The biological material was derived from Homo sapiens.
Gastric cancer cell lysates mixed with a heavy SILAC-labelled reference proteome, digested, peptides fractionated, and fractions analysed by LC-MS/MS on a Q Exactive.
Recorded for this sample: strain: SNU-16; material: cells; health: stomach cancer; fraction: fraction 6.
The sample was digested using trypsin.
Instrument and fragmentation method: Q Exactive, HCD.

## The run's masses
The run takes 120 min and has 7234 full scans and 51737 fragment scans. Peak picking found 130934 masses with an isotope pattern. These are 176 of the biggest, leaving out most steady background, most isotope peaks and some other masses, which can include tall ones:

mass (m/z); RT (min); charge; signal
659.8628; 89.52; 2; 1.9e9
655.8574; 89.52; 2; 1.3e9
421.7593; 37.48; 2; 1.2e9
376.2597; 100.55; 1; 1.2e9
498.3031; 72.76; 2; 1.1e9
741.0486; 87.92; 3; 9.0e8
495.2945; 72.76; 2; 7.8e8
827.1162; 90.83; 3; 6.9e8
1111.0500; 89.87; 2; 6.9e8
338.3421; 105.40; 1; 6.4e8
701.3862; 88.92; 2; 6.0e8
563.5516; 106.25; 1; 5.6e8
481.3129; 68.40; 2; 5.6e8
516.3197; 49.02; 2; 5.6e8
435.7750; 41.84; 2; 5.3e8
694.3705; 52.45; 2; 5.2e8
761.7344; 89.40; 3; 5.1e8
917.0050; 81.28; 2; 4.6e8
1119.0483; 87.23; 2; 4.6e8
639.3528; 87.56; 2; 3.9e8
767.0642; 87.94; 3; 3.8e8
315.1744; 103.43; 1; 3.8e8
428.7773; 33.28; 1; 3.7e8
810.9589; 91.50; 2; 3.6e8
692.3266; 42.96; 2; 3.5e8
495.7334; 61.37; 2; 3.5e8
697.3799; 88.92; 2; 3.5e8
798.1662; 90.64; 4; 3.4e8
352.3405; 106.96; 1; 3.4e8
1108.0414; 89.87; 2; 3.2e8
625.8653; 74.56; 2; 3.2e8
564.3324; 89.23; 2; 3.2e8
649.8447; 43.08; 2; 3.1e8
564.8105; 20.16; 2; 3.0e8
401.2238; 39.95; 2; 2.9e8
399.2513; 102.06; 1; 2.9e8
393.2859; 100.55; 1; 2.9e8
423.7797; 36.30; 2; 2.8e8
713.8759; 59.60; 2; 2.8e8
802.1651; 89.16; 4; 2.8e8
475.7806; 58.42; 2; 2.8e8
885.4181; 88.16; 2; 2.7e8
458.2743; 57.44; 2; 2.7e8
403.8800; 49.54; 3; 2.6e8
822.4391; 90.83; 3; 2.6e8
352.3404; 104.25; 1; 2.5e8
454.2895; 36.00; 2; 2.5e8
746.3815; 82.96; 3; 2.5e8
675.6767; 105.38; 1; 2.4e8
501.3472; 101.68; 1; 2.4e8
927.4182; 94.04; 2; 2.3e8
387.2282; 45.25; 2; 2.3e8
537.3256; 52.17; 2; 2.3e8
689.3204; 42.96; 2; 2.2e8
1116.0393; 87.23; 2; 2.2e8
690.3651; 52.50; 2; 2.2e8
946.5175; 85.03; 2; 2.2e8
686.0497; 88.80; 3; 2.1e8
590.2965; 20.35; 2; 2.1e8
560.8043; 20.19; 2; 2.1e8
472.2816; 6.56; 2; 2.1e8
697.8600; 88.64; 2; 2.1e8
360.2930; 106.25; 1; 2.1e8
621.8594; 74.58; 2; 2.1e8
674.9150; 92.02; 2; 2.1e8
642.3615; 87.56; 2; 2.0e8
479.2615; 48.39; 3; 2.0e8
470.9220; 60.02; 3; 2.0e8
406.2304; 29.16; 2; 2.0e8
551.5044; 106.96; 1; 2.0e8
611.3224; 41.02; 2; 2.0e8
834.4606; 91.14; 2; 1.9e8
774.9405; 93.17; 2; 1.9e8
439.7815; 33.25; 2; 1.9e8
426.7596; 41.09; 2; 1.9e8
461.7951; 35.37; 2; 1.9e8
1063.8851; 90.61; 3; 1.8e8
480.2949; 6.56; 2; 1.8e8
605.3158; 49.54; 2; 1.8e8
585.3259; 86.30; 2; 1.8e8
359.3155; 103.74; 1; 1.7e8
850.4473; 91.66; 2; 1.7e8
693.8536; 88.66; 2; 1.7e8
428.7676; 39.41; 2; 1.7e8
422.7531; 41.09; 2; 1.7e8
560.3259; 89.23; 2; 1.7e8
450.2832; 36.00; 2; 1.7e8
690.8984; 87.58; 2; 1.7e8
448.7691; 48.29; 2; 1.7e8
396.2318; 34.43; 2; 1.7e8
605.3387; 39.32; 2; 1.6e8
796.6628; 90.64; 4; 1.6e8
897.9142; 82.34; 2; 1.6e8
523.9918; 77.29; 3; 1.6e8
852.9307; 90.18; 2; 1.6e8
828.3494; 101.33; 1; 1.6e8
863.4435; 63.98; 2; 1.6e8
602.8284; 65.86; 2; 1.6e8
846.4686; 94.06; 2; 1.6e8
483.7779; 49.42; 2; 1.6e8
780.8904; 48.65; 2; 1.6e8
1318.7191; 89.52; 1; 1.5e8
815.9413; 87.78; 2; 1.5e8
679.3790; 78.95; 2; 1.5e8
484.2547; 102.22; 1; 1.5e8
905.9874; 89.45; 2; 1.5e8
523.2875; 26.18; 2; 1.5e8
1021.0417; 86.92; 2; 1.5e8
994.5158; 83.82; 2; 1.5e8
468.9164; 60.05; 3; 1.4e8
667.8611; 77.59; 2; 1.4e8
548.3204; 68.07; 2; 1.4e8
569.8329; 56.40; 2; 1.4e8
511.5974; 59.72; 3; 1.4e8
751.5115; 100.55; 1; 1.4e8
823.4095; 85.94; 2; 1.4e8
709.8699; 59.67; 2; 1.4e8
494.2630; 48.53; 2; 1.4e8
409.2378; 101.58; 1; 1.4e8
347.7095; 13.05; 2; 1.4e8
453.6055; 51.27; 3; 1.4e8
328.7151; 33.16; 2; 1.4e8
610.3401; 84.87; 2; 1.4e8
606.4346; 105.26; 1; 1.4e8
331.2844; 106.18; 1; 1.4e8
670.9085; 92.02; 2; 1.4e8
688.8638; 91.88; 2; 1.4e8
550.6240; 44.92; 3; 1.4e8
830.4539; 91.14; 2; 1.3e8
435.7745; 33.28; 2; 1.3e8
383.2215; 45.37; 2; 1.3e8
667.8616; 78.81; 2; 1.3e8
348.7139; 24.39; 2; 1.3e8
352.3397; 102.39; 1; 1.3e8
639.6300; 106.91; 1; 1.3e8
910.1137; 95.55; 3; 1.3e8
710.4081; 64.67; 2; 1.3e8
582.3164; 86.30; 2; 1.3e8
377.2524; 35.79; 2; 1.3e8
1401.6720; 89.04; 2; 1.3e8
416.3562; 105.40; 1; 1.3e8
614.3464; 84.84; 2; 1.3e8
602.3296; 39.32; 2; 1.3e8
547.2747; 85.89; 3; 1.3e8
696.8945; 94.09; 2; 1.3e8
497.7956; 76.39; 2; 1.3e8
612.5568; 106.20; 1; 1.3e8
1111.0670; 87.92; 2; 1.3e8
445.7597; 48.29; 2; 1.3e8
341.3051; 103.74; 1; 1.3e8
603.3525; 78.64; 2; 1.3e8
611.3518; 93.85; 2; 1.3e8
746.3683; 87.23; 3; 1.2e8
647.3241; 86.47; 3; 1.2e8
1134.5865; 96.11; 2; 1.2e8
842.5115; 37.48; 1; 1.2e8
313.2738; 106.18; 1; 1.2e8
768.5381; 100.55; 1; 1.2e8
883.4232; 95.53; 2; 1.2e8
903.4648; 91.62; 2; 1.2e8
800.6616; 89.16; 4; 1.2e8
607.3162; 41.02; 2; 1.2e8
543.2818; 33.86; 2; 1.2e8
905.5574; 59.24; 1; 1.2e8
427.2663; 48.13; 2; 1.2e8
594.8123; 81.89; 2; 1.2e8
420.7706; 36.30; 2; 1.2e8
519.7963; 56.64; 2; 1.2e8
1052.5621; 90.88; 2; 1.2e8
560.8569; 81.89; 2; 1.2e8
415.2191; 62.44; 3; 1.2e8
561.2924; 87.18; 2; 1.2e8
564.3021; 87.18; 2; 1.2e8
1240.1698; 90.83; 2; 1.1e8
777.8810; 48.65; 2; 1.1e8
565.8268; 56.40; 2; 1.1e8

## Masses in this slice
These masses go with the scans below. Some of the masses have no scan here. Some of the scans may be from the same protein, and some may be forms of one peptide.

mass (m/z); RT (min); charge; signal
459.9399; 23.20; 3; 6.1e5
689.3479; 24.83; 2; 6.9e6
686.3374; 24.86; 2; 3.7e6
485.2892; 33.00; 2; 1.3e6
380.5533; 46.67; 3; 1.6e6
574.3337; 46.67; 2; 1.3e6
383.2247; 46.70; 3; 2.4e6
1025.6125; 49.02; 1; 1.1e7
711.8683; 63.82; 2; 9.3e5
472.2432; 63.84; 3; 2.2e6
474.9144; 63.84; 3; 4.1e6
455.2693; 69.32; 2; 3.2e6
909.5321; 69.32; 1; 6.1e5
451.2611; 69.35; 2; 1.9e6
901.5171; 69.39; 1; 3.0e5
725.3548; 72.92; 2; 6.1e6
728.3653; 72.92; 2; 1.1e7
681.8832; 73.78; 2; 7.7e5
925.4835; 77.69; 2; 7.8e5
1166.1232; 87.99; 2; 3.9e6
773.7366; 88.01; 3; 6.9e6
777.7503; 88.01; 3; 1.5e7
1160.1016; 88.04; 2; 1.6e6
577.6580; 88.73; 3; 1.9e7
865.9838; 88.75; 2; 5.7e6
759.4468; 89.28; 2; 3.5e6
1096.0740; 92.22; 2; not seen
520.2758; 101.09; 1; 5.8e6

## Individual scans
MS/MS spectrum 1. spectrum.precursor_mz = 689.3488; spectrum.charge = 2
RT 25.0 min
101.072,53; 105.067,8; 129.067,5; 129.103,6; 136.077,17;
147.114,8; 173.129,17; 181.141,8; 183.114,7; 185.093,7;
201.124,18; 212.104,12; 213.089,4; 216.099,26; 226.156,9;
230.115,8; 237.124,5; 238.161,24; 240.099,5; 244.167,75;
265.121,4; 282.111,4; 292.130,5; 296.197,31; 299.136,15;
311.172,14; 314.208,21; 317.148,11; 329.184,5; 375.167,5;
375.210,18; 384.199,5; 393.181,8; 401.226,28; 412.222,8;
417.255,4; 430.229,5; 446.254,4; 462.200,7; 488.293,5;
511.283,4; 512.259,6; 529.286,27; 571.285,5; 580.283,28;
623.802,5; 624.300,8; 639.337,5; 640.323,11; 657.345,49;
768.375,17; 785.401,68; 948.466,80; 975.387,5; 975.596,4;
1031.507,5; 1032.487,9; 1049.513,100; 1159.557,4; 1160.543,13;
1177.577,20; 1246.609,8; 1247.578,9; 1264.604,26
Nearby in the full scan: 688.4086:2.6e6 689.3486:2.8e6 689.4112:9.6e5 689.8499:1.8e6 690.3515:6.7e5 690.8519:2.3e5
Fragment matches:
- imm(Q), 101.072
- imm(Y), 136.077
- a2, 173.129
- y1, 181.141
- b2-H2O, 183.114
- b2, 201.124
- internal QT-H2O, 212.104
- internal SQ, 216.099
- internal QT, 230.115
- internal TY-CO, 237.124
- y2, 238.161
- internal TY, 265.121
- internal YQ, 292.130
- internal SQT-H2O, 299.136
- b3-H2O, 311.172
- internal SQT, 317.148
- b3, 329.184
- internal QTY-H2O, 375.167
- y3-NH3, 384.199
- internal QTY, 393.181
- y3, 401.226
- b4-H2O, 412.222
- b4, 430.229
- y4-NH3, 512.259
- y4, 529.286
- y9-H2O²⁺, 580.283
- y10-H2O²⁺, 623.802
- y10-NH3²⁺, 624.300
- y5-NH3, 640.323
- y5, 657.345
- y6-NH3, 768.375
- y6, 785.401
- y7, 948.466
- y8-H2O, 1031.507
- y8-NH3, 1032.487
- y8, 1049.513
- y9-H2O, 1159.557
- y9-NH3, 1160.543
- y9, 1177.577
- y10-H2O, 1246.609
- y10-NH3, 1247.578
- y10, 1264.604
Match: ISQTYQQQYGR(+6.02)
ID confidence: 0.99
Source protein: Annexin A4 (ANXA4, P09525)

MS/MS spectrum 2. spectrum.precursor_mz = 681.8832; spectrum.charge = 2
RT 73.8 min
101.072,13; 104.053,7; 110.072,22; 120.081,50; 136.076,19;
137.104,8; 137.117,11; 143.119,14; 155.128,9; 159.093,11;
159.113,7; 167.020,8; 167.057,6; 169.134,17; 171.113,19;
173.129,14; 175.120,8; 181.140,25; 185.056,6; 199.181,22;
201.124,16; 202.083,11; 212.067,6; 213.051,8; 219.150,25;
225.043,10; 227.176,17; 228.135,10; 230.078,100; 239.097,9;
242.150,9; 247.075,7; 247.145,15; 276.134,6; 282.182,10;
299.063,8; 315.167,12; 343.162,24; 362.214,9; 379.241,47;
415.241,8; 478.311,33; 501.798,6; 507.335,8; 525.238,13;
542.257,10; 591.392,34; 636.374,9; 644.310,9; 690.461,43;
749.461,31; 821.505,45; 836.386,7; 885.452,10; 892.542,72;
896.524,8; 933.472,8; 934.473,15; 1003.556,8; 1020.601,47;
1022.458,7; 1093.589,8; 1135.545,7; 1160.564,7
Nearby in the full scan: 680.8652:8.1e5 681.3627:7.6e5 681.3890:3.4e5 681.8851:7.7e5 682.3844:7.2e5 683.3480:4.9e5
Fragment matches:
- imm(Q), 101.072
- imm(M), 104.053
- y1, 181.140
- a2, 202.083
- b2-H2O, 212.067
- b2-NH3, 213.051
- internal NI, 228.135
- b2, 230.078
- internal IQ, 242.150
- a3, 315.167
- b3, 343.162
- y3-NH3, 362.214
- y3, 379.241
- internal AMVI, 415.241
- y4, 478.311
- y9-H2O²⁺, 501.798
- b5-NH3, 525.238
- b5, 542.257
- y5, 591.392
- y6, 690.461
- y7, 821.505
- b8, 885.452
- y8, 892.542
- y9, 1020.601
Match: DNIQAMVIVPTR(+6.02)
ID confidence: 0.99
Source protein: Probable ATP-dependent RNA helicase DDX6 (DDX6, P26196)

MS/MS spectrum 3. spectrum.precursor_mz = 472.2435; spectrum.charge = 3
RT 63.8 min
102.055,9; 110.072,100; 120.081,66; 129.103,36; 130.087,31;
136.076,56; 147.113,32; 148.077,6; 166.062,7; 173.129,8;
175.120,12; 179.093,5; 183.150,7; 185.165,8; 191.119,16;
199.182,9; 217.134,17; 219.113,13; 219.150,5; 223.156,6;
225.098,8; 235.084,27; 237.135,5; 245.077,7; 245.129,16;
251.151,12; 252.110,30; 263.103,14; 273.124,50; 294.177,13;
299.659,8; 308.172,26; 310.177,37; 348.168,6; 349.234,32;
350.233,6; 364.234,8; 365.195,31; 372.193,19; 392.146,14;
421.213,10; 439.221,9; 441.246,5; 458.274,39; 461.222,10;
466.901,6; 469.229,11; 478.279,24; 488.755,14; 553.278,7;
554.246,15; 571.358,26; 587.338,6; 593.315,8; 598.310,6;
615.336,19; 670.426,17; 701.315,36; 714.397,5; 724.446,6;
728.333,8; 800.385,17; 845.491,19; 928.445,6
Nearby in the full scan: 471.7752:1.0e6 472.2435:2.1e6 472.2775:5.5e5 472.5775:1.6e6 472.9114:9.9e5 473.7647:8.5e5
Fragment matches:
- imm(E), 102.055
- imm(H), 110.072
- imm(F), 120.081
- y1-H2O, 129.103
- y1-NH3, 130.087
- imm(Y), 136.076
- y1, 147.113
- internal HL-CO, 223.156
- b2-NH3, 235.084
- internal HV, 237.135
- internal DE, 245.077
- internal HL, 251.151
- b2, 252.110
- internal FD, 263.103
- b5-NH3²⁺, 299.659
- b5²⁺, 308.172
- y2, 310.177
- b3-NH3, 348.168
- internal HLL, 364.234
- b3, 365.195
- internal FDE, 392.146
- y3-H2O, 421.213
- y3, 439.221
- y7²⁺, 469.229
- b4, 478.279
- b8²⁺, 488.755
- b9²⁺, 553.278
- y4, 554.246
- b5-NH3, 598.310
- b5, 615.336
- y5, 701.315
- y6, 800.385
Match: NHLLHVFDEYK
ID confidence: 0.99
Source protein: Annexin A4 (ANXA4, P09525)

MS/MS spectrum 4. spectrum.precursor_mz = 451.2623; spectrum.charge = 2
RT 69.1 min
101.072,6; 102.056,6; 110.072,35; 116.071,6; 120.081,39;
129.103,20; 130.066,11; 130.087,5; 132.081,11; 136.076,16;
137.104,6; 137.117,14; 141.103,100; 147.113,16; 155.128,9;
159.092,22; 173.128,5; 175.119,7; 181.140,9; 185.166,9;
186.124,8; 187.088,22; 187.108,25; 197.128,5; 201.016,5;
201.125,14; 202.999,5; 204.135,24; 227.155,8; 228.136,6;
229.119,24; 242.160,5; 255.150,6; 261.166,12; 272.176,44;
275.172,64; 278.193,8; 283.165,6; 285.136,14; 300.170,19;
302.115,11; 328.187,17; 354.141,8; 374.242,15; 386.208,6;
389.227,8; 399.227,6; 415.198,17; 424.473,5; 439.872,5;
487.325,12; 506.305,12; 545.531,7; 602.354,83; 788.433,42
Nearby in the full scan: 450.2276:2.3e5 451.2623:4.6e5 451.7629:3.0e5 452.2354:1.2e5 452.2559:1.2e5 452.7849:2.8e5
Fragment matches:
- y1-H2O, 129.103
- y1-NH3, 130.087
- y1, 147.113
- imm(W), 159.092
- y2-H2O, 186.124
- y2-NH3, 187.108
- internal DL-CO, 201.125
- y2, 204.135
- internal VAG, 228.136
- internal DL, 229.119
- a2, 272.176
- y3, 275.172
- b2, 300.170
- internal WD, 302.115
- internal DLV, 328.187
- y4, 374.242
- y7-NH3²⁺, 386.208
- internal DLVA, 399.227
- b3, 415.198
- y5, 487.325
- y6, 602.354
- y7, 788.433
Match: LWDLVAGK
ID confidence: 0.99
Source protein: Pleiotropic regulator 1 (PLRG1, O43660)

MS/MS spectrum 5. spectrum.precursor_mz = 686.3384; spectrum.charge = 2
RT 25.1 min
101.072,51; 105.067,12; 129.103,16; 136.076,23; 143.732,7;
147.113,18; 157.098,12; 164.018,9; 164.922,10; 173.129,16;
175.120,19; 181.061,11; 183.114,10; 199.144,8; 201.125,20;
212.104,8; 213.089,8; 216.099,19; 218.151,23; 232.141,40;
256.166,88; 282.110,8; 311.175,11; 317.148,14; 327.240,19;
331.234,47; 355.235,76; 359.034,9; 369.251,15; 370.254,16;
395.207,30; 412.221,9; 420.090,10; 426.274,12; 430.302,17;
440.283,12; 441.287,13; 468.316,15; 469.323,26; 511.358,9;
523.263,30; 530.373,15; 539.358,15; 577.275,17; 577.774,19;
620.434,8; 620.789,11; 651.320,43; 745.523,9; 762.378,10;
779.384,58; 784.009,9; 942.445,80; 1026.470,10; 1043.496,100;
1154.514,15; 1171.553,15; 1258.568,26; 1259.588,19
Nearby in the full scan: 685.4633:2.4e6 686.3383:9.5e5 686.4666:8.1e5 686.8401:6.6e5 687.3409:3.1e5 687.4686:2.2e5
Relative to scan 1, this peptide measures about 6.02 Da lighter. Shared peaks include that scan's b2. Moved by the same mass: that scan's y1 to 175.120, y2 to 232.141, y3 to 395.207, y4 to 523.263, y5 to 651.320.
Fragment matches:
- imm(Q), 101.072
- imm(Y), 136.076
- a2, 173.129
- y1, 175.120
- b2-H2O, 183.114
- b2, 201.125
- internal SQ, 216.099
- y2, 232.141
- b3-H2O, 311.175
- internal SQT, 317.148
- y3, 395.207
- b4-H2O, 412.221
- y4, 523.263
- y9-H2O²⁺, 577.275
- y9-NH3²⁺, 577.774
- y10-H2O²⁺, 620.789
- y5, 651.320
- y6, 779.384
- y7, 942.445
- y8-NH3, 1026.470
- y8, 1043.496
- y9-NH3, 1154.514
- y9, 1171.553
Match: ISQTYQQQYGR
ID confidence: 0.99
Source protein: Annexin A4 (ANXA4, P09525)

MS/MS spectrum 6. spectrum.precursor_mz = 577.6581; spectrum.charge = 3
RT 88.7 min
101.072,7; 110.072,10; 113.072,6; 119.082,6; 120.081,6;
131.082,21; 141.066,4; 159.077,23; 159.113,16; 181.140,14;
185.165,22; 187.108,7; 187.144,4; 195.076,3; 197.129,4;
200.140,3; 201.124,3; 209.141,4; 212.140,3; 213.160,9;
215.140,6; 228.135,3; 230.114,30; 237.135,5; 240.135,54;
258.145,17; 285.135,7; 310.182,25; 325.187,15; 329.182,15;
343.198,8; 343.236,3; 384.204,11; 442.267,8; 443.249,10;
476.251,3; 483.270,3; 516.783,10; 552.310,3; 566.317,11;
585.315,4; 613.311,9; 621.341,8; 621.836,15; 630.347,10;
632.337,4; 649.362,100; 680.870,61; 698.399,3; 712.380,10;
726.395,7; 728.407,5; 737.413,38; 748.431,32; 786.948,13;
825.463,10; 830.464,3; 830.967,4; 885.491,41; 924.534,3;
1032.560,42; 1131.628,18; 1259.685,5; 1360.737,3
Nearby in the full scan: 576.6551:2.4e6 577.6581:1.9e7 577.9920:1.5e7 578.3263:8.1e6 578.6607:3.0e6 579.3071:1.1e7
Fragment matches:
- imm(Q), 101.072
- imm(H), 110.072
- imm(F), 120.081
- a2, 131.082
- b2-H2O, 141.066
- b2, 159.077
- internal SV-CO, 159.113
- y1, 181.140
- internal VI-CO, 185.165
- internal SV, 187.108
- internal IT-CO, 187.144
- internal VP, 197.129
- internal QV-CO, 200.140
- internal HV-CO, 209.141
- internal VI, 213.160
- internal IT, 215.140
- internal QV, 228.135
- internal TQ, 230.114
- internal HV, 237.135
- b3-H2O, 240.135
- b3, 258.145
- internal FH, 285.135
- y2, 310.182
- y5²⁺, 325.187
- internal TQV, 329.182
- internal ITQ, 343.198
- internal VFH, 384.204
- internal VITQ, 442.267
- y7²⁺, 443.249
- internal TQVF, 476.251
- b9-H2O²⁺, 483.270
- y8²⁺, 516.783
- y4, 552.310
- y9²⁺, 566.317
- y10-H2O²⁺, 621.341
- y10-NH3²⁺, 621.836
- y10²⁺, 630.347
- y5-NH3, 632.337
- y5, 649.362
- y11²⁺, 680.870
- y12-H2O²⁺, 728.407
- y12²⁺, 737.413
- y6, 748.431
- y13²⁺, 786.948
- y14²⁺, 830.464
- y14²⁺ M+1, 830.967
- y7, 885.491
- y8, 1032.560
- y9, 1131.628
- y10, 1259.685
- y11, 1360.737
Match: ASVITQVFHVPLEER(+6.02)
ID confidence: 0.99
Source protein: Vigilin (HDLBP, Q00341)

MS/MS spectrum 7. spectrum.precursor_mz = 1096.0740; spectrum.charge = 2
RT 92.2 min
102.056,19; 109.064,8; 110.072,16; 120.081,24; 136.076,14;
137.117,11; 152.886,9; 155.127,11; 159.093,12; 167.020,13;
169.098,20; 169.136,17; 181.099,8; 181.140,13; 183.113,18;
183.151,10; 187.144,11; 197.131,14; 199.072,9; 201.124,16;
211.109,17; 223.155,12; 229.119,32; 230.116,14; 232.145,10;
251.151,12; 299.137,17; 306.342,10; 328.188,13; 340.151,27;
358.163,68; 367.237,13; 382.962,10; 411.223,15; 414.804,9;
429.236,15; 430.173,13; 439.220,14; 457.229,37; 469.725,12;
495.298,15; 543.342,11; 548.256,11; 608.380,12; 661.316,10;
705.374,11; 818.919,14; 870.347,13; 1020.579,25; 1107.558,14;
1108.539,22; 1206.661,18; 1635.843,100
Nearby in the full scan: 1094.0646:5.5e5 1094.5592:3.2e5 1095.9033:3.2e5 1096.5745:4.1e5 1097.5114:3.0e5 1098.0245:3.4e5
Fragment matches:
- a1, 102.056
- imm(W), 159.093
- y1, 181.140
- a2, 201.124
- b2-H2O, 211.109
- b2, 229.119
- internal PSN, 299.137
- internal VEV, 328.188
- b3-H2O, 340.151
- b3, 358.163
- y3, 367.237
- a4, 429.236
- internal PSNM, 430.173
- b4-H2O, 439.220
- b4, 457.229
- y5, 495.298
- y6, 608.380
- y11, 1020.579
- y12, 1206.661
- y16, 1635.843
Match: EVEVVPSNMWGGQGLLGASVR(+6.02)
ID confidence: 0.99
Source protein: Golgi reassembly-stacking protein 1 (GORASP1, Q9BQQ3)

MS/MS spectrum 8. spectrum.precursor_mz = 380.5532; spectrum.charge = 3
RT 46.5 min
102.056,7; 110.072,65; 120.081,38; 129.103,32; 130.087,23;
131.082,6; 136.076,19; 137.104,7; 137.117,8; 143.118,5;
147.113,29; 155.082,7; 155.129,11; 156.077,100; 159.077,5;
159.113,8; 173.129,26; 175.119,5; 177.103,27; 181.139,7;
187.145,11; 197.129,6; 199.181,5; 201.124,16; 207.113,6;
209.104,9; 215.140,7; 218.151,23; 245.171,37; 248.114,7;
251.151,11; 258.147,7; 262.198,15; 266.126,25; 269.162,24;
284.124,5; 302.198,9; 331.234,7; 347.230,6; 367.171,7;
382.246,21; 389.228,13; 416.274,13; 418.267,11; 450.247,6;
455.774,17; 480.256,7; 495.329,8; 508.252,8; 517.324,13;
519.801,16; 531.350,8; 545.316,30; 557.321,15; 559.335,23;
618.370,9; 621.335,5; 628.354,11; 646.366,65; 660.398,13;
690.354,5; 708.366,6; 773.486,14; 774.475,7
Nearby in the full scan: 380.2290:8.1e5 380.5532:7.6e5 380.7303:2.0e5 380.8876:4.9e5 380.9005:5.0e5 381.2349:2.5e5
Fragment matches:
- imm(E), 102.056
- imm(H), 110.072
- y1-H2O, 129.103
- y1-NH3, 130.087
- a2, 131.082
- y1, 147.113
- b2, 159.077
- y2-NH3, 201.124
- y2, 218.151
- internal GAH, 266.126
- y3, 331.234
- b4, 367.171
- y4, 418.267
- y8²⁺, 455.774
- b5, 480.256
- y10²⁺, 519.801
- y5, 531.350
- y6, 660.398
- y7, 773.486
Match: TGAHLELSLAK
ID confidence: 0.99
Source protein: Vigilin (HDLBP, Q00341)

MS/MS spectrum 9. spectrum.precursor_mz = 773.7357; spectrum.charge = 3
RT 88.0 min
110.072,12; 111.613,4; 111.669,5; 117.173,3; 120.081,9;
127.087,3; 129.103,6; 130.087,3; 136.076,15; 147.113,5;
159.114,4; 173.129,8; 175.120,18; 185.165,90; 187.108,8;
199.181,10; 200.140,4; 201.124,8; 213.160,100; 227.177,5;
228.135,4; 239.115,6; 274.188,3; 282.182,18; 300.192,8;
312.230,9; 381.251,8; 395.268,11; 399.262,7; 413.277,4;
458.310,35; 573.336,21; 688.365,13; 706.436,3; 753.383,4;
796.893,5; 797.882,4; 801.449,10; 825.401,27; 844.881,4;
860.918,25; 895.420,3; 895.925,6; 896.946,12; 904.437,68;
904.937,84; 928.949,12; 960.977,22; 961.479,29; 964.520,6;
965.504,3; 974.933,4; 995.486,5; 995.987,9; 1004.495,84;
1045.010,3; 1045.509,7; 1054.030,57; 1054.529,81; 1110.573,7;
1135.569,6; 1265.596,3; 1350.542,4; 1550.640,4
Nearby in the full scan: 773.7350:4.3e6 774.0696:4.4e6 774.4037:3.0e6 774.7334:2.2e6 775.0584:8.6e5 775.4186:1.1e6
Fragment matches:
- imm(Y), 136.076
- internal VS-CO, 159.114
- internal SL-CO, 173.129
- y1, 175.120
- a2, 185.165
- internal VS, 187.108
- internal SL, 201.124
- b2, 213.160
- y2, 274.188
- internal LVS-H2O, 282.182
- internal LVS, 300.192
- b3, 312.230
- b4-H2O, 381.251
- b4, 399.262
- internal LVSL, 413.277
- y4, 458.310
- y5, 573.336
- y6, 688.365
- y14²⁺, 796.893
- y7, 801.449
- y15²⁺, 825.401
- y16²⁺, 860.918
- y17-NH3²⁺, 895.925
- y17²⁺, 904.437
- y17²⁺ M+1, 904.937
- y18²⁺, 960.977
- y18²⁺ M+1, 961.479
- y8, 964.520
- y19-H2O²⁺, 995.486
- y19-NH3²⁺, 995.987
- y19²⁺, 1004.495
- y20-NH3²⁺, 1045.509
- y20²⁺, 1054.030
- y20²⁺ M+1, 1054.529
- y21²⁺, 1110.573
- y10, 1135.569
Match: VLVSLSAGGRDEGNYLDDALVR
ID confidence: 0.99
Source protein: Annexin A4 (ANXA4, P09525)

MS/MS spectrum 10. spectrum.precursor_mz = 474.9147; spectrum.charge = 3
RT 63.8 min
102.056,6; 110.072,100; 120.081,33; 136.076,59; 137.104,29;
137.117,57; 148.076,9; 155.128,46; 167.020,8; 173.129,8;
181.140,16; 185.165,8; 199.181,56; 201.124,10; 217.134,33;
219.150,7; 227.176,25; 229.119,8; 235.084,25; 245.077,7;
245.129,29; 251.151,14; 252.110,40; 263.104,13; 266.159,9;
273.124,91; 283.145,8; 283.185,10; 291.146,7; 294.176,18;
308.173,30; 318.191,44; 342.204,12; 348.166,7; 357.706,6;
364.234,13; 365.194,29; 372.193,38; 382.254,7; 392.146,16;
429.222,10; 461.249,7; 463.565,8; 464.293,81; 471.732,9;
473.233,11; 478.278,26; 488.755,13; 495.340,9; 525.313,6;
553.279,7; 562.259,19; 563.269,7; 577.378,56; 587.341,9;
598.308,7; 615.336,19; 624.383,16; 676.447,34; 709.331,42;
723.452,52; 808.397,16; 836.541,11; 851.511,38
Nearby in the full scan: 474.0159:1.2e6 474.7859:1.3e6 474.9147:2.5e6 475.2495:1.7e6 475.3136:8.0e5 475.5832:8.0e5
Compared with scan 3, this peptide measures about 8.01 Da heavier. Recurring here: scan 3's b2, b3, b4, b5, b5²⁺, b8²⁺ and b9²⁺. Moved by the same mass: scan 3's y1 to 155.128, y2 to 318.191, y4 to 562.259, y5 to 709.331, y6 to 808.397.
Fragment matches:
- imm(E), 102.056
- imm(H), 110.072
- imm(F), 120.081
- imm(Y), 136.076
- y1-H2O, 137.117
- y1, 155.128
- internal LL-CO, 199.181
- internal LL, 227.176
- b2-NH3, 235.084
- internal DE, 245.077
- internal HL, 251.151
- b2, 252.110
- internal FD, 263.104
- y4-NH3²⁺, 273.124
- b5²⁺, 308.173
- y2, 318.191
- b3-NH3, 348.166
- b6²⁺, 357.706
- internal HLL, 364.234
- b3, 365.194
- internal FDE, 392.146
- y3-H2O, 429.222
- b4-NH3, 461.249
- y7²⁺, 473.233
- b4, 478.278
- b8²⁺, 488.755
- b9²⁺, 553.279
- y4, 562.259
- a5, 587.341
- b5-NH3, 598.308
- b5, 615.336
- y5, 709.331
- y6, 808.397
Match: NHLLHVFDEYK(+8.01)
ID confidence: 0.99
Source protein: Annexin A4 (ANXA4, P09525)

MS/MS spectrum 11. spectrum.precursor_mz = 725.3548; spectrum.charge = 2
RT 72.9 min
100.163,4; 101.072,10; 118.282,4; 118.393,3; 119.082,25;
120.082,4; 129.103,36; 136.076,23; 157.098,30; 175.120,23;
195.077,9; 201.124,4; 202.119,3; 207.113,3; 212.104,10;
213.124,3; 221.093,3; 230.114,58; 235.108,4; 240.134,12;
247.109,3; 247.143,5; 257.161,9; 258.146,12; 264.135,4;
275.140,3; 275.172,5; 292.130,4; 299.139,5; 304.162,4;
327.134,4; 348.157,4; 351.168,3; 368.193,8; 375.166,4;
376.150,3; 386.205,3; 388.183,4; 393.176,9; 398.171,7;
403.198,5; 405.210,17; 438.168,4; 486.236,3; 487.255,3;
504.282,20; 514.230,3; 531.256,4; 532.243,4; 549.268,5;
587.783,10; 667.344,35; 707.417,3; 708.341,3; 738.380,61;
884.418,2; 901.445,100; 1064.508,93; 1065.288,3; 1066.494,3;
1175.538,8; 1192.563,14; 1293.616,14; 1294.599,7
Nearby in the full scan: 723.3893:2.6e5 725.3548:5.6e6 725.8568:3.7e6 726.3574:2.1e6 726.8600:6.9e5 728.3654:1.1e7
Fragment matches:
- imm(Q), 101.072
- a2, 129.103
- imm(Y), 136.076
- b2, 157.098
- y1, 175.120
- internal VT, 201.124
- internal TQ-CO, 202.119
- internal YA-CO, 207.113
- internal TQ-H2O, 212.104
- internal TQ, 230.114
- internal YA, 235.108
- b3-H2O, 240.134
- b3, 258.146
- internal QY-CO, 264.135
- internal QY, 292.130
- internal YY-CO, 299.139
- y2, 304.162
- internal YY, 327.134
- b4-H2O, 368.193
- internal TQY-H2O, 375.166
- b4, 386.205
- y3-NH3, 388.183
- internal TQY, 393.176
- internal YYA, 398.171
- y3, 405.210
- y4-NH3, 487.255
- y4, 504.282
- b5-H2O, 531.256
- b5-NH3, 532.243
- b5, 549.268
- y9-H2O²⁺, 587.783
- y5, 667.344
- y6, 738.380
- y7-NH3, 884.418
- y7, 901.445
- y8, 1064.508
- y9-NH3, 1175.538
- y9, 1192.563
- y10, 1293.616
Match: GVTQYYAYVTER
ID confidence: 0.99
Source protein: Probable ATP-dependent RNA helicase DDX6 (DDX6, P26196)

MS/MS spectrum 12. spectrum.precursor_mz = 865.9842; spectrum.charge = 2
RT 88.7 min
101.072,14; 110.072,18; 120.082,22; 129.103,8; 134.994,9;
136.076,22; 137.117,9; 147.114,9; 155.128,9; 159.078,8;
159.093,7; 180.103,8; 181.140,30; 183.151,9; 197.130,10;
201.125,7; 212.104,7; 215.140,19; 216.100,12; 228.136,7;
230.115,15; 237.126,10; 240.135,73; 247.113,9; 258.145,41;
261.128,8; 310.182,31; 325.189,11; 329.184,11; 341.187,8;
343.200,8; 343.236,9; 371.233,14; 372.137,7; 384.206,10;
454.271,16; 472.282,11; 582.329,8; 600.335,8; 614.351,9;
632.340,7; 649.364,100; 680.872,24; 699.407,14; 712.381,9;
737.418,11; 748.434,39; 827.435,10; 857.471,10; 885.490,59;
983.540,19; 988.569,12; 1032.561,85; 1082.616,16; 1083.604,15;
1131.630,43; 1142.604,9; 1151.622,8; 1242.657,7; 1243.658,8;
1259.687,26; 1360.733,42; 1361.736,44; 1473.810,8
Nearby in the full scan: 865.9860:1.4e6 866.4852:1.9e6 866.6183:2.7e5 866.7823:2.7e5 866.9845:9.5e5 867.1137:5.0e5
Same neutral mass as scan 6, in a different charge state and at about the same time. The peaks in common include that scan's y6, y7, y8, y9, y10, y11, y11²⁺ and y12²⁺.
Fragment matches:
- imm(Q), 101.072
- imm(H), 110.072
- imm(F), 120.082
- b2, 159.078
- y1, 181.140
- internal VP, 197.130
- internal TQ-H2O, 212.104
- internal IT, 215.140
- internal QV, 228.136
- internal TQ, 230.115
- b3-H2O, 240.135
- b3, 258.145
- y2, 310.182
- internal ITQ-H2O, 325.189
- internal TQV, 329.184
- internal ITQ, 343.200
- a4, 343.236
- b4, 371.233
- internal VFH, 384.206
- b5-H2O, 454.271
- b5, 472.282
- b6-H2O, 582.329
- b6, 600.335
- y5-NH3, 632.340
- y5, 649.364
- y11²⁺, 680.872
- b7, 699.407
- y12²⁺, 737.418
- y6, 748.434
- prec-NH3²⁺, 857.471
- y7, 885.490
- b9, 983.540
- y8, 1032.561
- b10, 1082.616
- y9, 1131.630
- y10-NH3, 1242.657
- y10-NH3 M+1, 1243.658
- y10, 1259.687
- y11, 1360.733
- y11 M+1, 1361.736
- y12, 1473.810
Match: ASVITQVFHVPLEER(+6.02)
ID confidence: 0.99
Source protein: Vigilin (HDLBP, Q00341)

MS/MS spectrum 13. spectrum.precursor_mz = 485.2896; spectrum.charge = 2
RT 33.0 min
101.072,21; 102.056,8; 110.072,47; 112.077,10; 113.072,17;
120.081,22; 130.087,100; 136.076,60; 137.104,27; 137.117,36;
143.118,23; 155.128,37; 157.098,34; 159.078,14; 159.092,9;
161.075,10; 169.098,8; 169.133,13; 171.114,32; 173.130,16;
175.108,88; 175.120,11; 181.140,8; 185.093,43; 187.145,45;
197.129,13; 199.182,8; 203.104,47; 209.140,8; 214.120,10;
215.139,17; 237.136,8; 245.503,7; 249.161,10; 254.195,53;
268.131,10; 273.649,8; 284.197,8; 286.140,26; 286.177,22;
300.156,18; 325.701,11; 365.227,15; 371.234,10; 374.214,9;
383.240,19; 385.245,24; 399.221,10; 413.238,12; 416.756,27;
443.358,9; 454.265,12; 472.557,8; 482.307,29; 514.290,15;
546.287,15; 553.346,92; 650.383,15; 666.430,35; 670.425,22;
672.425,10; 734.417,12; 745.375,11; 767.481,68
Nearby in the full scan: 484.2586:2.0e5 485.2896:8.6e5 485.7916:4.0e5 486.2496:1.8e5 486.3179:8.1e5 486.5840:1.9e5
Fragment matches:
- imm(E), 102.056
- y1-H2O, 137.117
- y1, 155.128
- a2, 175.108
- b2-H2O, 185.093
- b2, 203.104
- y2, 254.195
- internal IAV, 284.197
- b3-H2O, 286.140
- internal TIA, 286.177
- internal AVE, 300.156
- y3-H2O, 365.227
- y3, 383.240
- internal TIAV, 385.245
- b4-H2O, 399.221
- internal IAVE, 413.238
- y4, 482.307
- y5, 553.346
- y6, 666.430
- y7, 767.481
Match: TTTIAVEVK(+8.01)
ID confidence: 0.99
Source protein: Vigilin (HDLBP, Q00341)

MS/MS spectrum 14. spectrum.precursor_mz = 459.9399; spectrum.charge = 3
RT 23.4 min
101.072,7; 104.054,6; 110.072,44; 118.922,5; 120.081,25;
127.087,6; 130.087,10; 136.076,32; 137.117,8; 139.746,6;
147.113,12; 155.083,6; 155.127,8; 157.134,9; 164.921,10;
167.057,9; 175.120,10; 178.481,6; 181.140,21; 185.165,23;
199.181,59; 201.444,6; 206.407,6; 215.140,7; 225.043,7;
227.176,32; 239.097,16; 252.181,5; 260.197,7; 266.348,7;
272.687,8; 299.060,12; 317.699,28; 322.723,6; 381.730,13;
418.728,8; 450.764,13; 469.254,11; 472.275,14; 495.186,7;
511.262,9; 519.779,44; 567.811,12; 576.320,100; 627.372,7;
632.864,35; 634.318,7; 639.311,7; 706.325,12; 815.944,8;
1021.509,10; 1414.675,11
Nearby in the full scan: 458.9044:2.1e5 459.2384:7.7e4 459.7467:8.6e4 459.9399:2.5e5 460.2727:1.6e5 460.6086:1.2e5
Fragment matches:
- imm(H), 110.072
- y1, 181.140
- a2, 199.181
- internal IT, 215.140
- b2, 227.176
- y5²⁺, 317.699
- y7²⁺, 418.728
- y8²⁺, 469.254
- y4, 472.275
- y9-NH3²⁺, 511.262
- y9²⁺, 519.779
- y10-NH3²⁺, 567.811
- y10²⁺, 576.320
- y11²⁺, 632.864
- y9-NH3, 1021.509
Match: ILITTSDR(+6.02)PHGR(+6.02)
ID confidence: 0.99
Source protein: Ribosome production factor 1 (RPF1, Q9H9Y2)

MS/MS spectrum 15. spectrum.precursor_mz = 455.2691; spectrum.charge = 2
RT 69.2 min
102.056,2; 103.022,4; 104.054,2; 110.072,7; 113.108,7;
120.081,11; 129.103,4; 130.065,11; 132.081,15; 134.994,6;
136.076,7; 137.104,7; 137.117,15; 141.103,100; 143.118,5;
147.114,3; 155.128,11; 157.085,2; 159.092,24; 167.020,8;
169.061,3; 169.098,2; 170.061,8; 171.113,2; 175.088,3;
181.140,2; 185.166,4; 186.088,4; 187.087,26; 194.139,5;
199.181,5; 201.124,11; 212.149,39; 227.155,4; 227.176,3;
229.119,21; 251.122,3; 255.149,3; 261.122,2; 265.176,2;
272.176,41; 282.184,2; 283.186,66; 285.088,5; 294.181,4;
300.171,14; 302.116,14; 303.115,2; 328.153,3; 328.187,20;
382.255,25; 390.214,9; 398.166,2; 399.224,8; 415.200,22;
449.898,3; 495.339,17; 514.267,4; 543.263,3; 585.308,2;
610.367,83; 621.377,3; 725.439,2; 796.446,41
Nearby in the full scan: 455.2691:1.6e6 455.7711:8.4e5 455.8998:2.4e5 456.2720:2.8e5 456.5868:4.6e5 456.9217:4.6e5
Against scan 4, the neutral mass is about 8.01 Da heavier. Recurring here: that scan's b2 and b3. Moved by the same mass: that scan's y1 to 155.128, y2 to 212.149, y3 to 283.186, y4 to 382.255, y5 to 495.339.
Fragment matches:
- y1-H2O, 137.117
- internal VA-CO, 143.118
- y1, 155.128
- imm(W), 159.092
- internal VA, 171.113
- y2-H2O, 194.139
- internal DL-CO, 201.124
- y2, 212.149
- internal DL, 229.119
- y3-H2O, 265.176
- a2, 272.176
- y3, 283.186
- b2, 300.171
- internal WD, 302.116
- internal DLV, 328.187
- y4, 382.255
- y7-NH3²⁺, 390.214
- internal DLVA, 399.224
- b3, 415.200
- y5, 495.339
- internal WDLV, 514.267
- y6, 610.367
- y7, 796.446
Match: LWDLVAGK(+8.01)
ID confidence: 0.99
Source protein: Pleiotropic regulator 1 (PLRG1, O43660)

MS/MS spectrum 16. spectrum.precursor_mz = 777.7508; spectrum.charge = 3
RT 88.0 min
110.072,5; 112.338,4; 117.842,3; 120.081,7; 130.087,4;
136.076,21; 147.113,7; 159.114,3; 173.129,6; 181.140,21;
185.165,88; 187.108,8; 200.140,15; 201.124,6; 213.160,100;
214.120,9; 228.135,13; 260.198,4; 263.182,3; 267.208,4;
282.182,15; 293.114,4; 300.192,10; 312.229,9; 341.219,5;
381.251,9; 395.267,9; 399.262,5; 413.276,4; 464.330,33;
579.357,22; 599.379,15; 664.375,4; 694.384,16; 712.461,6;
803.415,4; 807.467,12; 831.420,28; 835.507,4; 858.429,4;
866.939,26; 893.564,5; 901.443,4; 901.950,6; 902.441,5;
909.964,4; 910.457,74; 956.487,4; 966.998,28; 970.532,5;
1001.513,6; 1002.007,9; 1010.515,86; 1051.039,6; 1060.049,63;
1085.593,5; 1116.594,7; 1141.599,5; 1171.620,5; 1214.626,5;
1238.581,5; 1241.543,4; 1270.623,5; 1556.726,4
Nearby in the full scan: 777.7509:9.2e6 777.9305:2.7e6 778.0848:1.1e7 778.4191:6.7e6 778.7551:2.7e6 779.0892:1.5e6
Relative to scan 9, this peptide measures about 12.05 Da heavier. Recurring here: scan 9's b2, b3 and b4. Moved by the same mass, divided by the ion's charge: that scan's y15²⁺ to 831.420, y16²⁺ to 866.939, y17²⁺ to 910.457, y18²⁺ to 966.998, y19²⁺ to 1010.515.
Fragment matches:
- imm(Y), 136.076
- internal VS-CO, 159.114
- internal SL-CO, 173.129
- y1, 181.140
- a2, 185.165
- internal VS, 187.108
- internal SL, 201.124
- b2, 213.160
- y2-NH3, 263.182
- internal LVS-H2O, 282.182
- internal LVS, 300.192
- b3, 312.229
- b4-H2O, 381.251
- b4, 399.262
- internal LVSL, 413.276
- y4, 464.330
- y5, 579.357
- b6, 599.379
- y6, 694.384
- y7, 807.467
- y15²⁺, 831.420
- y16-NH3²⁺, 858.429
- y16²⁺, 866.939
- y17-H2O²⁺, 901.443
- y17-NH3²⁺, 901.950
- y17²⁺, 910.457
- y18²⁺, 966.998
- y8, 970.532
- y19-H2O²⁺, 1001.513
- y19-NH3²⁺, 1002.007
- y19²⁺, 1010.515
- y20-H2O²⁺, 1051.039
- y20²⁺, 1060.049
- y21²⁺, 1116.594
- y10, 1141.599
Match: VLVSLSAGGR(+6.02)DEGNYLDDALVR(+6.02)
ID confidence: 0.99
Source protein: Annexin A4 (ANXA4, P09525)

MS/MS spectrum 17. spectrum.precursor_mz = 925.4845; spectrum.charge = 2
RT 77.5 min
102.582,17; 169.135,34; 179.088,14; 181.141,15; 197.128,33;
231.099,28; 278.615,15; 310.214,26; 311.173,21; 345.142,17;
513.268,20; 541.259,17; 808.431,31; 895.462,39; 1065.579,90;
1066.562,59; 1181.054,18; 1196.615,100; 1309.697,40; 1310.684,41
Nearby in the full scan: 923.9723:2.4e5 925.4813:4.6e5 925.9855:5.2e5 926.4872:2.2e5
Fragment matches:
- internal PV-CO, 169.135
- y1, 181.141
- internal PV, 197.128
- b2, 231.099
- internal PVI, 310.214
- internal NPV, 311.173
- b3, 345.142
- a5, 513.268
- b5, 541.259
- y7, 808.431
- y8, 895.462
- y10, 1065.579
- y11, 1196.615
- y12, 1309.697
Match: TENPVIMGLSSQNGQLR(+6.02)
ID confidence: 0.99
Source protein: Probable ATP-dependent RNA helicase DDX6 (DDX6, P26196)

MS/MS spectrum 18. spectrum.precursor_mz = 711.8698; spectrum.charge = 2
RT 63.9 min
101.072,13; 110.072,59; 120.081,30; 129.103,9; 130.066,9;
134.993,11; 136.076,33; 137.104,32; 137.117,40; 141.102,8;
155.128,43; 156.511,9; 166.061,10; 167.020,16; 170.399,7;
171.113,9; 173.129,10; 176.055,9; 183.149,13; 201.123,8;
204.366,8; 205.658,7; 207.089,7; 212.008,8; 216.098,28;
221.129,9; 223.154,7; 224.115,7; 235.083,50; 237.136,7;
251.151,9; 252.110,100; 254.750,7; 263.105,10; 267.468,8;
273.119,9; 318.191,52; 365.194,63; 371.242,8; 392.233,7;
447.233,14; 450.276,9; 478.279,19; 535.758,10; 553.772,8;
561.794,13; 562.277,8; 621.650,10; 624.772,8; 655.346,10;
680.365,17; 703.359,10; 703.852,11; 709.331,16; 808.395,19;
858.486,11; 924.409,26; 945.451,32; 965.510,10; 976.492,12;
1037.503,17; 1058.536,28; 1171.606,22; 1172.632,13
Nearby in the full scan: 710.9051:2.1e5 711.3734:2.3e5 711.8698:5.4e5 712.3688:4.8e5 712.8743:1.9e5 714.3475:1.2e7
Same neutral mass as scan 10, at another charge and at about the same time. Recurring here: scan 10's b2, b3, b4, y1, y2, y5 and y6.
Fragment matches:
- imm(H), 110.072
- imm(F), 120.081
- imm(Y), 136.076
- y1-H2O, 137.117
- y1, 155.128
- internal HL-CO, 223.154
- a2, 224.115
- b2-NH3, 235.083
- internal HV, 237.136
- internal HL, 251.151
- b2, 252.110
- internal FD, 263.105
- y2, 318.191
- b3, 365.194
- y3, 447.233
- b4, 478.279
- prec-NH3²⁺, 703.359
- y5, 709.331
- y6, 808.395
- y7, 945.451
- b8, 976.492
- y8, 1058.536
- y9, 1171.606
Match: NHLLHVFDEYK(+8.01)
ID confidence: 0.99
Source protein: Annexin A4 (ANXA4, P09525)

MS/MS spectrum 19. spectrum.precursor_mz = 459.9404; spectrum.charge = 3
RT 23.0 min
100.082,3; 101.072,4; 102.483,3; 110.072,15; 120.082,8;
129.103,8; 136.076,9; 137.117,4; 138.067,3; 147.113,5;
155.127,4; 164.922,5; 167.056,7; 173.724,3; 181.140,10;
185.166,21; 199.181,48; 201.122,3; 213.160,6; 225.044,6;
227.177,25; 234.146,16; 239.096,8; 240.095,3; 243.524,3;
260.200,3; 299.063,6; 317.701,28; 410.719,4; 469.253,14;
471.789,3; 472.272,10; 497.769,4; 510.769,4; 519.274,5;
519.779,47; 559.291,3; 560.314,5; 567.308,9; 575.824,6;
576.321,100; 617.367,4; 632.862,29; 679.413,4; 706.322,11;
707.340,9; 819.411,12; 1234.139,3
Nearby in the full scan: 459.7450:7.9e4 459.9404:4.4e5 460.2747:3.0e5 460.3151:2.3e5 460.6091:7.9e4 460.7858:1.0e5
Same precursor as scan 14 and at about the same time. Recurring here: that scan's b2, y1, y4, y5²⁺, y8²⁺, y9²⁺, y10²⁺ and y11²⁺.
Fragment matches:
- imm(H), 110.072
- y1, 181.140
- a2, 199.181
- b2, 227.177
- y5²⁺, 317.701
- y8²⁺, 469.253
- y4, 472.272
- y9-H2O²⁺, 510.769
- y9²⁺, 519.779
- y10-H2O²⁺, 567.308
- y10²⁺, 576.321
- y5-NH3, 617.367
- y11²⁺, 632.862
Match: ILITTSDR(+6.02)PHGR(+6.02)
ID confidence: 0.99
Source protein: Ribosome production factor 1 (RPF1, Q9H9Y2)

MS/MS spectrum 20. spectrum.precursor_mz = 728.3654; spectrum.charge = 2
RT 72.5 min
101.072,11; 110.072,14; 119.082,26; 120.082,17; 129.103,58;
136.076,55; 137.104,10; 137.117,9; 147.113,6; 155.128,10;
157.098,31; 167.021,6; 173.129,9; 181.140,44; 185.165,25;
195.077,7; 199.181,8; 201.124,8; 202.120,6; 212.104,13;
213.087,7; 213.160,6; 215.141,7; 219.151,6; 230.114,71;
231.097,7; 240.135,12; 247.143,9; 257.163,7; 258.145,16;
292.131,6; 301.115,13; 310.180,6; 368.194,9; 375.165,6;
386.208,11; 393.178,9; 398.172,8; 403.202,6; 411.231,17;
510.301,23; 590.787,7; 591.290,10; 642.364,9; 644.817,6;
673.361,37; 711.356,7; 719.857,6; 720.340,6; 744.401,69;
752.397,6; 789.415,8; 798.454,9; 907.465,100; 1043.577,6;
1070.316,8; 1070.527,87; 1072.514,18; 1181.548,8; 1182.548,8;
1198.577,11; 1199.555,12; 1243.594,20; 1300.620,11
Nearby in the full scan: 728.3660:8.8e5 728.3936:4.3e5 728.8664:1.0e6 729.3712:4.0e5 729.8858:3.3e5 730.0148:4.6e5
Against scan 11, this peptide measures about 6.02 Da heavier. The peaks in common include that scan's b2, b3 and b4. Shifted by that mass: that scan's y1 to 181.140, y2 to 310.180, y3 to 411.231, y4 to 510.301, y5 to 673.361.
Fragment matches:
- imm(Q), 101.072
- a2, 129.103
- imm(Y), 136.076
- b2, 157.098
- internal VT-CO, 173.129
- y1, 181.140
- internal VT, 201.124
- internal TQ-CO, 202.120
- internal TQ-H2O, 212.104
- internal TE-H2O, 213.087
- internal TQ, 230.114
- internal TE, 231.097
- b3-H2O, 240.135
- b3, 258.145
- internal QY, 292.131
- y2, 310.180
- b4-H2O, 368.194
- internal TQY-H2O, 375.165
- b4, 386.208
- internal TQY, 393.178
- internal YYA, 398.172
- y3, 411.231
- y4, 510.301
- y9-H2O²⁺, 590.787
- y9-NH3²⁺, 591.290
- y5, 673.361
- prec-NH3²⁺, 719.857
- y6, 744.401
- y7, 907.465
- y8, 1070.527
- y9-NH3, 1181.548
- y9-NH3 M+1, 1182.548
- y9, 1198.577
Match: GVTQYYAYVTER(+6.02)
ID confidence: 0.99
Source protein: Probable ATP-dependent RNA helicase DDX6 (DDX6, P26196)

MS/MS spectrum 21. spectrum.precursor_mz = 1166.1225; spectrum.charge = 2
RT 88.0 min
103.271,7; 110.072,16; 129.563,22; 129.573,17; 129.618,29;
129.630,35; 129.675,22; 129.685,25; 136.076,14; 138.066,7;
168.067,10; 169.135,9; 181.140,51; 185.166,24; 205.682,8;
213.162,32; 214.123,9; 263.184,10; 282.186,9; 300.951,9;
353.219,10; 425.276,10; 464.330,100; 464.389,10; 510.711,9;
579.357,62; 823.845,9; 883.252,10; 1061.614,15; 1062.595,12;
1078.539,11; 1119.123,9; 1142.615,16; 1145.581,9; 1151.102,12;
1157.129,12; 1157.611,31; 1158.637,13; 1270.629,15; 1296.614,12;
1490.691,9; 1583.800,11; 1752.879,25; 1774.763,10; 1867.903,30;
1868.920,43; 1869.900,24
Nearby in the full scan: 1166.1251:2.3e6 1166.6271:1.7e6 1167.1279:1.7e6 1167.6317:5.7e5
Same neutral mass as scan 16, in a different charge state and at about the same time. Recurring here: scan 16's b2, y1, y4 and y5.
Fragment matches:
- imm(Y), 136.076
- y1, 181.140
- a2, 185.166
- b2, 213.162
- y2-NH3, 263.184
- y4, 464.330
- y5, 579.357
- b11, 1061.614
- prec-H2O²⁺, 1157.129
- prec-NH3²⁺, 1157.611
- y11, 1270.629
- b17, 1752.879
- b18, 1867.903
- b18 M+1, 1868.920
Match: VLVSLSAGGR(+6.02)DEGNYLDDALVR(+6.02)
ID confidence: 0.60
Other possibilities: something else 0.40
Source protein: Annexin A4 (ANXA4, P09525), if the peptide is right

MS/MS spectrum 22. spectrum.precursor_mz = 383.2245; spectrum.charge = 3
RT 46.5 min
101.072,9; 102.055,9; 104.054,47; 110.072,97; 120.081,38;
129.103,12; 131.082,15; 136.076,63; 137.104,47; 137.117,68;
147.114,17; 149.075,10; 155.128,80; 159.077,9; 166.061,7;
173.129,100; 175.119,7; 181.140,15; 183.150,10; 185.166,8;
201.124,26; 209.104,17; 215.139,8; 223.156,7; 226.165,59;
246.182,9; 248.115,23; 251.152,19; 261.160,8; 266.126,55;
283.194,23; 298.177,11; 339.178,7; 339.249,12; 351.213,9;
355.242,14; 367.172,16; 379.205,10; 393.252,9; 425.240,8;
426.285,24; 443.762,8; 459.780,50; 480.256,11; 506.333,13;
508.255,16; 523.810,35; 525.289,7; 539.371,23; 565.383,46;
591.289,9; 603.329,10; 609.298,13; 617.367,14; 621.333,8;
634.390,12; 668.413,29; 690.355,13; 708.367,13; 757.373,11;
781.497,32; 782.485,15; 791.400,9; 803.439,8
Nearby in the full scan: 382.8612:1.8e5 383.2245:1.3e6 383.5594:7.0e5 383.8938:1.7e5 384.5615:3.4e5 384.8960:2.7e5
Relative to scan 8, this peptide measures about 8.01 Da heavier. The peaks in common include that scan's b2, b4 and b5. Shifted by that mass: scan 8's y1 to 155.128, y2 to 226.165, y3 to 339.249, y4 to 426.285, y5 to 539.371.
Fragment matches:
- imm(E), 102.055
- imm(H), 110.072
- a2, 131.082
- y1-H2O, 137.117
- y1, 155.128
- b2, 159.077
- y2, 226.165
- internal GAH, 266.126
- a4, 339.178
- y3, 339.249
- b4, 367.172
- y4, 426.285
- y8²⁺, 459.780
- b5, 480.256
- y10²⁺, 523.810
- y5, 539.371
- b6-H2O, 591.289
- b6, 609.298
- y6, 668.413
- y7, 781.497
- b8-H2O, 791.400
Match: TGAHLELSLAK(+8.01)
ID confidence: 0.99
Source protein: Vigilin (HDLBP, Q00341)

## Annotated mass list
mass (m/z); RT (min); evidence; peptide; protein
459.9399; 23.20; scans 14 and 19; ILITTSDR(+6.02)PHGR(+6.02); RPF1
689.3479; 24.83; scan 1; ISQTYQQQYGR(+6.02); ANXA4
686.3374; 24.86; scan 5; ISQTYQQQYGR; ANXA4
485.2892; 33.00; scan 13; TTTIAVEVK(+8.01); HDLBP
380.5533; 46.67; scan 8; TGAHLELSLAK; HDLBP
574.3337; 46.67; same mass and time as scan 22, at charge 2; TGAHLELSLAK(+8.01); HDLBP
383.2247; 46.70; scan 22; TGAHLELSLAK(+8.01); HDLBP
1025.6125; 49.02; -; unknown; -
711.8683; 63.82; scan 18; NHLLHVFDEYK(+8.01); ANXA4
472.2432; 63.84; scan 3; NHLLHVFDEYK; ANXA4
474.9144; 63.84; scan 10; NHLLHVFDEYK(+8.01); ANXA4
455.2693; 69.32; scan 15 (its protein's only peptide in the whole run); LWDLVAGK(+8.01); PLRG1 (rests on one peptide)
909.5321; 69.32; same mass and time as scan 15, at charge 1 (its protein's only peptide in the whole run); LWDLVAGK(+8.01); PLRG1 (rests on one peptide)
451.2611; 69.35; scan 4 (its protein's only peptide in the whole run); LWDLVAGK; PLRG1 (rests on one peptide)
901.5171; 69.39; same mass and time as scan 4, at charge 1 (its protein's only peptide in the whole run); LWDLVAGK; PLRG1 (rests on one peptide)
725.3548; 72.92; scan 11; GVTQYYAYVTER; DDX6
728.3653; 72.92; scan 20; GVTQYYAYVTER(+6.02); DDX6
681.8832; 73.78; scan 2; DNIQAMVIVPTR(+6.02); DDX6
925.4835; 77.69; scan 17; TENPVIMGLSSQNGQLR(+6.02); DDX6
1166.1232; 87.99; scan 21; VLVSLSAGGR(+6.02)DEGNYLDDALVR(+6.02) (uncertain); ANXA4, if the peptide is right
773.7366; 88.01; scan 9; VLVSLSAGGRDEGNYLDDALVR; ANXA4
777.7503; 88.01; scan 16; VLVSLSAGGR(+6.02)DEGNYLDDALVR(+6.02); ANXA4
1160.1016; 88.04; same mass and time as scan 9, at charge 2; VLVSLSAGGRDEGNYLDDALVR; ANXA4
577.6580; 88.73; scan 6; ASVITQVFHVPLEER(+6.02); HDLBP
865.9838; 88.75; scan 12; ASVITQVFHVPLEER(+6.02); HDLBP
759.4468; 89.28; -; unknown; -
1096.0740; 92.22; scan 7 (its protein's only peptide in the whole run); EVEVVPSNMWGGQGLLGASVR(+6.02); GORASP1 (rests on one peptide)
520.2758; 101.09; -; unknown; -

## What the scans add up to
- Scans 1, 3, 5, 9, 10, 16 and 18: 3 peptides of Annexin A4 (ANXA4, P09525). These scans cover residues 124-134, 151-172 and 203-213 of its 319 residues. Scan 21 may belong here too.
- Scans 2, 11, 17 and 20: 3 peptides of Probable ATP-dependent RNA helicase DDX6 (DDX6, P26196). These scans cover residues 6-22, 163-174 and 308-319 of its 483 residues.
- Scans 6, 8, 12, 13 and 22: 3 peptides of Vigilin (HDLBP, Q00341). These scans cover residues 73-87, 111-121 and 295-303 of its 1268 residues.